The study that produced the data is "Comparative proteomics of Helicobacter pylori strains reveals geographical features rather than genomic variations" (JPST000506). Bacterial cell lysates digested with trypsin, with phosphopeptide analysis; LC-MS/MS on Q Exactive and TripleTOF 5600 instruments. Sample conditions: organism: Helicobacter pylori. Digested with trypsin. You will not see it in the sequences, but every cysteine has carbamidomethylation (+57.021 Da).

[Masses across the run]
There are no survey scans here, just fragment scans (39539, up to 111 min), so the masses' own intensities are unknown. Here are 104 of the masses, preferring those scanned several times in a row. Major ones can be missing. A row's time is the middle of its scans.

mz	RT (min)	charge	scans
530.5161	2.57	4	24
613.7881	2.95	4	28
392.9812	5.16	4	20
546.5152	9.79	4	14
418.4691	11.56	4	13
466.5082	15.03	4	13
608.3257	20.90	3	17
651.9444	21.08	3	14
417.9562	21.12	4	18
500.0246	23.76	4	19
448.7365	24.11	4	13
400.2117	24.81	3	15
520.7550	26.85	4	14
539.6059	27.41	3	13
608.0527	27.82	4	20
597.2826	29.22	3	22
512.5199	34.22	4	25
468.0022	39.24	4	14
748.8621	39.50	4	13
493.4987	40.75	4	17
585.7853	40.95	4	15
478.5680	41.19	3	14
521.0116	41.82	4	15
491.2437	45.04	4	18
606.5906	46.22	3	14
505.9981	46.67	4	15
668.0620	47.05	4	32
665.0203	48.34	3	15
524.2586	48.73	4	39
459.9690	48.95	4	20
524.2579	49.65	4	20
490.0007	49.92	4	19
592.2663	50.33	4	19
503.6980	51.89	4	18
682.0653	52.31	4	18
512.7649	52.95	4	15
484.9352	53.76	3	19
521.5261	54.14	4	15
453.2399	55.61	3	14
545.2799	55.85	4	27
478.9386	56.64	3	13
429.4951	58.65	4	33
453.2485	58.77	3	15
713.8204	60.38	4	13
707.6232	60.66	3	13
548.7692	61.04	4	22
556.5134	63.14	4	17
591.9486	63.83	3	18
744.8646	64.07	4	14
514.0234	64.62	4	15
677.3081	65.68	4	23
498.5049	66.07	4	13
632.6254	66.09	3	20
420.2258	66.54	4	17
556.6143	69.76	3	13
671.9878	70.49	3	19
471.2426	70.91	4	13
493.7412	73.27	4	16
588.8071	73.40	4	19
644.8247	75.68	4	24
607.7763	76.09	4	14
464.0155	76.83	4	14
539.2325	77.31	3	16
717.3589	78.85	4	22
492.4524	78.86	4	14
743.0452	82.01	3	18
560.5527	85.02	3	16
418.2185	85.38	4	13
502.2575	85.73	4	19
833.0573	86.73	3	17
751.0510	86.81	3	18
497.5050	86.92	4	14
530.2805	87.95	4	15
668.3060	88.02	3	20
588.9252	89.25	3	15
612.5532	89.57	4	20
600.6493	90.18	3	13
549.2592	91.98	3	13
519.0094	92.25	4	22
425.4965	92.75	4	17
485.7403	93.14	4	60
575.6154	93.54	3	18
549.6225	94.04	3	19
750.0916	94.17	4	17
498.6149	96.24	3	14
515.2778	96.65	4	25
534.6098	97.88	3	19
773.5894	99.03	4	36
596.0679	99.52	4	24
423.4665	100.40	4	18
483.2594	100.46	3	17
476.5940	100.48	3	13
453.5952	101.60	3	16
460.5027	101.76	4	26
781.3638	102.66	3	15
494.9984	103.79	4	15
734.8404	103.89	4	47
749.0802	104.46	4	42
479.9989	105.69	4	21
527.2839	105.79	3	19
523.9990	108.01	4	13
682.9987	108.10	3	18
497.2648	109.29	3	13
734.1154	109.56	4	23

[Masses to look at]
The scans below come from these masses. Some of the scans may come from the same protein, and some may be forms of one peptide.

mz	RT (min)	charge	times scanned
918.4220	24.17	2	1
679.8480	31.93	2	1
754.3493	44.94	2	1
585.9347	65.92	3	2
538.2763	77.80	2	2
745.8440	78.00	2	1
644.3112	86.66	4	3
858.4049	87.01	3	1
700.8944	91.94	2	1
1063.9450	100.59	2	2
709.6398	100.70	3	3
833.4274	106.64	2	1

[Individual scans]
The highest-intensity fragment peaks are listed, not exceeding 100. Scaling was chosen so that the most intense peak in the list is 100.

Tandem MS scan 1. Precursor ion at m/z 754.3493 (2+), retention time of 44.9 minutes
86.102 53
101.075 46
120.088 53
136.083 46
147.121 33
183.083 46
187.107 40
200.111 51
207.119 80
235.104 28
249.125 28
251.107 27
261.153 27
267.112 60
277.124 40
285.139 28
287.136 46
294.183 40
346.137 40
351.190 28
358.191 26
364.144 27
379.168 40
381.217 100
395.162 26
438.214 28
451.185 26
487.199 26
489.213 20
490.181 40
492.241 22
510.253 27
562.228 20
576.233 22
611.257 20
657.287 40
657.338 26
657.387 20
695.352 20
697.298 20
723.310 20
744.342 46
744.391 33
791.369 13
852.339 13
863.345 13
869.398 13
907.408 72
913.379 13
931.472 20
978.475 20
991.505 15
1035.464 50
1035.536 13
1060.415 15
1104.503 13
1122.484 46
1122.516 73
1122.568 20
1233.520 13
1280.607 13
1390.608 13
Matched peaks:
ion	m/z
y2 +FK	294.18
y3 +S	381.22
y4 +E	510.25
y5 +F	657.34
y6 +S	744.34
y7 +Y	907.41
y8 +A	978.48
y9 +G	1035.46
y10 +S	1122.52
b2 +VS	187.11
y4-H2O	492.24
y10-H2O	1104.50
y11-NH3	1233.52
y13-H2O	1390.61
int SAQ	287.14
int SFE-H2O	346.14
int SFE	364.14
int SFES	451.19
Proposed peptide: VSAQSGAYSFESFK (confident, 99%)

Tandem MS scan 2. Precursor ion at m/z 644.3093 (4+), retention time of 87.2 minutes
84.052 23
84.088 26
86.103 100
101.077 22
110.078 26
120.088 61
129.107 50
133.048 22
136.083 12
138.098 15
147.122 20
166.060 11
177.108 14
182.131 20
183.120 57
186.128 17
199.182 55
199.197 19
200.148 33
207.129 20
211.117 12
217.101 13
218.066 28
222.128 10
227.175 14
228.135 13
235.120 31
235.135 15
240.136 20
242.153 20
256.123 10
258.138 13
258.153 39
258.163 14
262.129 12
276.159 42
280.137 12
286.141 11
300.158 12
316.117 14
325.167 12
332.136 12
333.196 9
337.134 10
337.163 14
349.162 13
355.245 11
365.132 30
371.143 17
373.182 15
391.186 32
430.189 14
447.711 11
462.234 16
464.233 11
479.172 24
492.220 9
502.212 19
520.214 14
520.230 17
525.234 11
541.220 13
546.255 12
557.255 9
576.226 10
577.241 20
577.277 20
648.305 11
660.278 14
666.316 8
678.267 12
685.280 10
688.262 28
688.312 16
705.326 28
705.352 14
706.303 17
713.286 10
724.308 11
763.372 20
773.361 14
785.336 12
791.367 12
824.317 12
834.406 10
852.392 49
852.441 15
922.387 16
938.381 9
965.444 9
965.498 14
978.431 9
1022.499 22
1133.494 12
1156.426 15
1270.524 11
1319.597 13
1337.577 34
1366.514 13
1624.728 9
Matched peaks:
ion	m/z
y2 +EK	276.16
y3 +D	391.19
y4 +E	520.23
y5 +K	648.31
y6 +G	705.35
y7 +F	852.39
y8 +L	965.50
y9 +G	1022.50
y12 +GEE	1337.58
y14^2 +HA	773.36
b2 +II	227.18
b3 +Q	355.25
y2-H2O	258.14
y3-H2O	373.18
y4-H2O	502.21
y6-NH3	688.31
y7-H2O	834.41
y12-H2O	1319.60
y15-H2O	1624.73
a2	199.18
int EGL	300.16
int GEE	316.12
int FGK	333.20
int NPH	349.16
int CGF	365.13
int GKED	430.19
int FGKE	462.23
int CGFN	479.17
int PHAGE	492.22
Proposed peptide: IIQVCGFNPHAGEEGLFGKEDEK (confident, 99%)

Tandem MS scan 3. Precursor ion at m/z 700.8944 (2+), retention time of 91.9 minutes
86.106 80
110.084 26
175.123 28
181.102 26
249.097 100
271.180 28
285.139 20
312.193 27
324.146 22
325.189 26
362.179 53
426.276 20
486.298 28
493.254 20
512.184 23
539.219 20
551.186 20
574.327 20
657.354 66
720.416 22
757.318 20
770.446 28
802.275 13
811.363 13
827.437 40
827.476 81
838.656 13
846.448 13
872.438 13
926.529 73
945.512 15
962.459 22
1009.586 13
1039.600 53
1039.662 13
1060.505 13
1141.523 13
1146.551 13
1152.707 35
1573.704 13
Matched peaks:
ion	m/z
y1 +R	175.12
y4 +PTL	486.30
y6 +GN	657.35
y7 +L	770.45
y8 +G	827.48
y9 +V	926.53
y10 +L	1039.60
y11 +L	1152.71
b2 +M(ox)T	249.10
b3 +L	362.18
b5 +LV	574.33
y2-NH3	271.18
int PTL	312.19
Proposed peptide: M(ox)TLLVGLGNPTLR (confident, 99%)

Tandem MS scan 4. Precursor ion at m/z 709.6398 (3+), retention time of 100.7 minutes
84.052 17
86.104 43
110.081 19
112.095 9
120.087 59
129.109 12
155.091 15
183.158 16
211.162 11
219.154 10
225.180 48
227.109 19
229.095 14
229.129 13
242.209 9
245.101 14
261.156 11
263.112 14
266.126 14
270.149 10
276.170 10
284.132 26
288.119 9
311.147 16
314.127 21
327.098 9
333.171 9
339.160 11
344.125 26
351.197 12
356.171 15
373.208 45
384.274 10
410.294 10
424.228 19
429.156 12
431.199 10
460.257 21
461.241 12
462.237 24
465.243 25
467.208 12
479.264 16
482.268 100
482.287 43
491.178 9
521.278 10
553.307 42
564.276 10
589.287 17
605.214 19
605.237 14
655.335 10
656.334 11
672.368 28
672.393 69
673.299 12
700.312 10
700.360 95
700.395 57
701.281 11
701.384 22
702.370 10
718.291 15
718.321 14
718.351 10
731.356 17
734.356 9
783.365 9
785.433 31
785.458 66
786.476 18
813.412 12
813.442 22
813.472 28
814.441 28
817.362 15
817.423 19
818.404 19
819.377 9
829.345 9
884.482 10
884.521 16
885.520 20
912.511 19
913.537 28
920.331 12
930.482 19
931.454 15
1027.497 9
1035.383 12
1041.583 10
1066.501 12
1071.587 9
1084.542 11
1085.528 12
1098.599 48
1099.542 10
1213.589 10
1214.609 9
Matched peaks:
ion	m/z
y3 +PEK	373.21
y4 +S	460.26
y5 +E	589.29
y9	1035.38
b2 +NN	229.10
b3 +D	344.13
b4 +F	491.18
b5 +N	605.24
b6 +I	718.32
y3-NH3	356.17
b3-NH3	327.10
b6-H2O	700.31
b6-NH3	701.28
b7-NH3	829.35
Proposed peptide: NNDFNIQVFDSDEESPEK (probable, 90%)
Looks chimeric with: RIPDAFIVEGPLSGGHQGFK/3 at m/z 709.04, with y4 479.26, b5 553.31, b7 813.47, y9 930.48, b9 1041.58, b10 1098.60

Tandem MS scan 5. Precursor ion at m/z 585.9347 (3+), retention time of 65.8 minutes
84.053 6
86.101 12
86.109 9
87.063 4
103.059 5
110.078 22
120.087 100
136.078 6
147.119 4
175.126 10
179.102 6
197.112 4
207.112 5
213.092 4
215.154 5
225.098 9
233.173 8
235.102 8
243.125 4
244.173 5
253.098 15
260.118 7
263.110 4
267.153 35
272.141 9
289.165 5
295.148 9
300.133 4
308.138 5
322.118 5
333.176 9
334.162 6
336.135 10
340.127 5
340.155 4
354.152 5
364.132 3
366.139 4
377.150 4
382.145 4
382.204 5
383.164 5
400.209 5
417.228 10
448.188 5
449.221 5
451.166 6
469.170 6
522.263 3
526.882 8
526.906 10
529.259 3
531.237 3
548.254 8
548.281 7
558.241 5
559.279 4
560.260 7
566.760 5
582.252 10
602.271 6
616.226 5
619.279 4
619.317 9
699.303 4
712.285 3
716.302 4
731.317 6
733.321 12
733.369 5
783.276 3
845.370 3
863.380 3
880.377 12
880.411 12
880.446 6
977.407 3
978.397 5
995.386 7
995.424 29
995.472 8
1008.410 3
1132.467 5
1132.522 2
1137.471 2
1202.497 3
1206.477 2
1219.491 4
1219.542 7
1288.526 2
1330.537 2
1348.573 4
Matched peaks:
ion	m/z
y1 +R	175.13
y2 +N	289.17
y3 +Q	417.23
y4 +M	548.25
y5 +A	619.32
y6 +N	733.32
y7 +F	880.41
y8 +D	995.42
y9 +H	1132.52
y9^2	566.76
y10 +S	1219.54
y11 +E	1348.57
y12^2 +I	731.32
b2 +FF	295.15
b9	1137.47
y2-NH3	272.14
y3-NH3	400.21
y4-NH3	531.24
y5-NH3	602.27
y6-NH3	716.30
y7-NH3	863.38
y8-H2O	977.41
y8-NH3	978.40
y9-NH3^2	558.24
y10-NH3	1202.50
y11-H2O	1330.54
b9-H2O^2	560.26
a1	120.09
a2	267.15
int SHD-H2O	322.12
int SHD	340.13
int DFN	377.15
int DFNA	448.19
int ESHD	469.17
Proposed peptide: FFIESHDFNAMQNR (confident, 99%)

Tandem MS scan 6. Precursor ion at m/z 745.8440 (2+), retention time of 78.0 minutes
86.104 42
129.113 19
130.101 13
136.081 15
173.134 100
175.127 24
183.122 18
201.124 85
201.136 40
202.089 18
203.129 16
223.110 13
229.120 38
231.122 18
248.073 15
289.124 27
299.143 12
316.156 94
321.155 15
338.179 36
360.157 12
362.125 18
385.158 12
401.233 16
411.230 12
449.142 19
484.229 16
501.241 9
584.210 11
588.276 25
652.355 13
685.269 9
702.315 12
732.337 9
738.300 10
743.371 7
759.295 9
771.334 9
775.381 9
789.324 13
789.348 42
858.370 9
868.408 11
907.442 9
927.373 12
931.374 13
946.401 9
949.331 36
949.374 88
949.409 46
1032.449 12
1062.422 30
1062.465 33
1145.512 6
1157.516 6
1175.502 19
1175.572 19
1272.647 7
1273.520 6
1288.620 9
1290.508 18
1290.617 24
Matched peaks:
ion	m/z
y2 +YR	338.18
y3 +Y	501.24
y4 +S	588.28
y5 +N	702.32
y6 +S	789.35
y7 +C	949.37
y8 +L	1062.47
y9 +L	1175.57
y10 +D	1290.62
b2 +SI	201.12
b3 +D	316.16
y2-NH3	321.16
y3-NH3	484.23
y5-NH3	685.27
y6-H2O	771.33
y7-H2O	931.37
y9-H2O	1157.52
y10-NH3	1273.52
b4-H2O	411.23
a2	173.13
int ID	229.12
int CS	248.07
int CSNS	449.14
R immonium	129.11
Proposed peptide: SIDLLCSNSYYR (confident, 99%)

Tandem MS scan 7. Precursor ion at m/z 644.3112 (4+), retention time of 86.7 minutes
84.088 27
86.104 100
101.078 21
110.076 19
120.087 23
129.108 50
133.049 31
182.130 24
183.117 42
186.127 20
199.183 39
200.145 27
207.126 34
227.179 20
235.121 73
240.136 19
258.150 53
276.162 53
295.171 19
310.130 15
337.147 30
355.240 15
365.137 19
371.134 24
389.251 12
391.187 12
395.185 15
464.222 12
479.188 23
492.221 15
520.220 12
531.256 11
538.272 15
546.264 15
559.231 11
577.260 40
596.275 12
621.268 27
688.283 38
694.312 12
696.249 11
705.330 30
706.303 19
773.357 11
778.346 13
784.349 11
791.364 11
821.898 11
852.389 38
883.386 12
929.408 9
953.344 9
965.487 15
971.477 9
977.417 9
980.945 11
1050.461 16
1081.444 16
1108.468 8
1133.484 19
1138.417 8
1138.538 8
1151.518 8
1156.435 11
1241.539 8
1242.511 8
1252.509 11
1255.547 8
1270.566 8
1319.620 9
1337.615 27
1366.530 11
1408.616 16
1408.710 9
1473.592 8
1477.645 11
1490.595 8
Same precursor as scan 2. Shared peaks include scan 2's b2, b3, y2, y3, y4, y7, y8 and y14^2.
Matched peaks:
ion	m/z
y2 +EK	276.16
y3 +D	391.19
y4 +E	520.22
y6 +GK	705.33
y7 +F	852.39
y8 +L	965.49
y10 +EG	1151.52
y12 +GE	1337.62
y13 +A	1408.62
y14^2 +H	773.36
y15^2 +P	821.90
y18^2 +GFN	980.95
b2 +II	227.18
b3 +Q	355.24
y2-H2O	258.15
y6-NH3	688.28
y12-H2O	1319.62
a2	199.18
int PHAGE	492.22
Proposed peptide: IIQVCGFNPHAGEEGLFGKEDEK (confident, 99%)

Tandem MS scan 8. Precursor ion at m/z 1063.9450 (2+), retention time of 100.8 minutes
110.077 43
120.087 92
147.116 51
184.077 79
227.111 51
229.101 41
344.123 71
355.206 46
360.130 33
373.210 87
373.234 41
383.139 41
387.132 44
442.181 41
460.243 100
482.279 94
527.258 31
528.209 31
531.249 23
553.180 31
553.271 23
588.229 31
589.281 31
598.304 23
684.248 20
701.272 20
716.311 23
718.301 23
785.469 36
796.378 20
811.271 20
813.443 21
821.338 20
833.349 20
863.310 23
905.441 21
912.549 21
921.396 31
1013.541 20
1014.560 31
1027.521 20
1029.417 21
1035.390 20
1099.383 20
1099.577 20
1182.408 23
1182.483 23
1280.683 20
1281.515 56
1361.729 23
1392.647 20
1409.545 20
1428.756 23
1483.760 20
Same neutral mass as scan 4, at another charge and at about the same time. Recurring here: that scan's b2, b3, y3, y5 and y9.
Matched peaks:
ion	m/z
y1 +K	147.12
y3 +PE	373.21
y4 +S	460.24
y5 +E	589.28
y7 +DE	833.35
y9 +DS	1035.39
y10 +F	1182.48
y11 +V	1281.52
b2 +NN	229.10
b3 +D	344.12
b6 +FNI	718.30
b12	1409.55
y3-H2O	355.21
b6-NH3	701.27
Proposed peptide: NNDFNIQVFDSDEESPEK (confident, 99%)

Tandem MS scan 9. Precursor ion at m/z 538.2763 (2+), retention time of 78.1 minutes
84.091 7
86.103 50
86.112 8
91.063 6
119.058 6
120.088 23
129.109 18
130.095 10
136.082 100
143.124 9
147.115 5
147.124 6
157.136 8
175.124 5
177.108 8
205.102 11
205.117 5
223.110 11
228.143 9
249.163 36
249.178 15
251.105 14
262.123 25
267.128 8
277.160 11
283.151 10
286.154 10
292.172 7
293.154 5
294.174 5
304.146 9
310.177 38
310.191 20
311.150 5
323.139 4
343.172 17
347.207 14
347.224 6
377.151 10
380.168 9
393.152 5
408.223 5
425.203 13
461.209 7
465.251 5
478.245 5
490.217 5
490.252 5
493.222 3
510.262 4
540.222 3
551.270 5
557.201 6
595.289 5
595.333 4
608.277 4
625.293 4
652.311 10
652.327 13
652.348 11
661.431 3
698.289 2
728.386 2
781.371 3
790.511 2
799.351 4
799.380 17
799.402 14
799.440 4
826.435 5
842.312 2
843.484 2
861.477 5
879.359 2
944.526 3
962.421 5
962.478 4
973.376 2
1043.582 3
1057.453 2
Matched peaks:
ion	m/z
y1 +K	147.12
y2 +Y	310.18
y3 +D	425.20
y5 +GI	595.29
y6 +G	652.33
y7 +F	799.40
y8 +Y	962.48
b2 +LY	277.16
y2-H2O	292.17
y2-NH3	293.15
y7-H2O	781.37
a2	249.16
Proposed peptide: LYFGGIDYK (confident, 99%)

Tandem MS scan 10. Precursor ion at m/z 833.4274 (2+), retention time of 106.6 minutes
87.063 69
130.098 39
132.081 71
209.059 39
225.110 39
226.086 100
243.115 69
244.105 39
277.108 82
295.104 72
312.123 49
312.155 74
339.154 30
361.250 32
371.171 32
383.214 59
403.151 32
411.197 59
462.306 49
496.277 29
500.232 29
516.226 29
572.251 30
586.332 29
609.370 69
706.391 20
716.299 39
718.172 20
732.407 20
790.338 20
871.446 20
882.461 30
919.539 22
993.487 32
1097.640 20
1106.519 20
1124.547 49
Matched peaks:
ion	m/z
y3 +TLK	361.25
y4 +T	462.31
y5 +F	609.37
y8 +SAD	882.46
y10 +IE	1124.55
b2 +NQ	243.12
b8	871.45
y6-H2O	706.39
y9-H2O	993.49
b2-H2O	225.11
b2-NH3	226.09
b3-H2O	312.12
b4-H2O	411.20
int ESAD	403.15
Proposed peptide: NQSVLIESADFTTLK (confident, 99%)

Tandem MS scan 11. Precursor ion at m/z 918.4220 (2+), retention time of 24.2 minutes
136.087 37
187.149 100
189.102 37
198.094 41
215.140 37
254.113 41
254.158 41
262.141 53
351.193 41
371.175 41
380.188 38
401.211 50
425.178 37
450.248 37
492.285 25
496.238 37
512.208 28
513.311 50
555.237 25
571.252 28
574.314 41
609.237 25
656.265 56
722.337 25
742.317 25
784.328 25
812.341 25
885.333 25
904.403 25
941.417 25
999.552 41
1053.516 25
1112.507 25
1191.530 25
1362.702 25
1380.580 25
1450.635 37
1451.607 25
Matched peaks:
ion	m/z
y2 +DK	262.14
y4 +AY	496.24
y5 +C	656.27
y6 +Q	784.33
y9 +NLT	1112.51
b2 +TL	215.14
a2	187.15
Proposed peptide: TLYSTSANLTQCAYDK (probable, 90%)

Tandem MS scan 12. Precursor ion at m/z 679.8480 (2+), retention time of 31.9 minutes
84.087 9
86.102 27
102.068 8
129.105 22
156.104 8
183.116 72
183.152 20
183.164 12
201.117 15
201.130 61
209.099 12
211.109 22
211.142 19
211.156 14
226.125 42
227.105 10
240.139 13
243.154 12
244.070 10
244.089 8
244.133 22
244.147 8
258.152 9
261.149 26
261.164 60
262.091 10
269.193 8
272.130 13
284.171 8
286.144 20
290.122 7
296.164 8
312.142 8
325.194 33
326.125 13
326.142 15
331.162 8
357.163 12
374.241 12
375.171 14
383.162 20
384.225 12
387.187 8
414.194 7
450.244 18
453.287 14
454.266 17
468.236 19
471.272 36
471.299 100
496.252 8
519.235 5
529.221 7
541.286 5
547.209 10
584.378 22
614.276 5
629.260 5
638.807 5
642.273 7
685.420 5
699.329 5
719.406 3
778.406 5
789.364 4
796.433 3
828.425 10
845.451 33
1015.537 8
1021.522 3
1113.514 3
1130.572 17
Matched peaks:
ion	m/z
y2 +NK	261.15
y3 +I	374.24
y4 +P	471.30
y5 +L	584.38
y6 +T	685.42
y7 +C	845.45
y9 +GI	1015.54
y10 +D	1130.57
y1-H2O	129.11
y2-NH3	244.13
y4-H2O	453.29
y4-NH3	454.27
y7-NH3	828.43
y8-NH3^2	471.27
y10-NH3	1113.51
b2-H2O	211.11
b3-H2O	326.14
b4-H2O	383.16
b5-H2O	496.25
a2	201.12
int ICT-H2O	357.16
int ICT	375.17
Proposed peptide: EVDGICTLPINK (confident, 99%)

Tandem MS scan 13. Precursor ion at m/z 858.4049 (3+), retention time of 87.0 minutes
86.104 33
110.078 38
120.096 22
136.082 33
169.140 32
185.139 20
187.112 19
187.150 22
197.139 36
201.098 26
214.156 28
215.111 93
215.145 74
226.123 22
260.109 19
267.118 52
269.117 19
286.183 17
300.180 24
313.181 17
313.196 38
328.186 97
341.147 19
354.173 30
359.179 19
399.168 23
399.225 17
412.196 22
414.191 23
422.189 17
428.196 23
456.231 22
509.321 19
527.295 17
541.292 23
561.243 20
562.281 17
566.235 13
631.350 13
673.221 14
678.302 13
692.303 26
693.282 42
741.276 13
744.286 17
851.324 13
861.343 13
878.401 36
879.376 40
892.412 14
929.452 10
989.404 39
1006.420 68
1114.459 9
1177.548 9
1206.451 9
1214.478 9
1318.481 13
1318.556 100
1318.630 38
Matched peaks: no assignments
Proposed peptide: no peptide assigned

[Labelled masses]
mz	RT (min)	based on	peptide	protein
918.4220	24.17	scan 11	TLYSTSANLTQCAYDK	Sua5 YciO YrdC YwlC family protein (A0AAE7PBC3)
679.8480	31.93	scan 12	EVDGICTLPINK	pdxA
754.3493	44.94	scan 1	VSAQSGAYSFESFK	pdxA
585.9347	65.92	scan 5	FFIESHDFNAMQNR	pth
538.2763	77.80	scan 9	LYFGGIDYK	a variant or close relative of IS701 family transposase (A0A2T6VYK3)
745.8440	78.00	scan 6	SIDLLCSNSYYR	pth
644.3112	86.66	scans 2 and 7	IIQVCGFNPHAGEEGLFGKEDEK	pdxA
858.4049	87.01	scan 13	unlabelled	-
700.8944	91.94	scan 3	M(ox)TLLVGLGNPTLR	pth
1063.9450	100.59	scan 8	NNDFNIQVFDSDEESPEK	IS701 family transposase (A0A2T6VYK3)
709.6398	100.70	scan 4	NNDFNIQVFDSDEESPEK	IS701 family transposase (A0A2T6VYK3)
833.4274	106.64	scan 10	NQSVLIESADFTTLK	Sua5 YciO YrdC YwlC family protein (A0AAE7PBC3)

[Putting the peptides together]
- Scans 1, 2, 7 and 12: 3 peptides of 4-hydroxythreonine-4-phosphate dehydrogenase (pdxA, A0ABD7CET5). These scans cover residues 79-92, 102-113 and 186-208 of its 307 residues.
- Scans 3, 5 and 6: 3 peptides of Peptidyl-tRNA hydrolase (pth, P56077). These scans cover residues 1-13, 111-122 and 162-175 of its 186 residues.
- Scans 4, 8 and 9: 2 peptides of IS701 family transposase (C2R72_00345, A0A2T6VYK3) or of its close relatives.
- Scans 10 and 11: 2 peptides of Sua5 YciO YrdC YwlC family protein (HG562_04615, A0AAE7PBC3). These scans cover residues 32-46 and 91-106 of its 143 residues.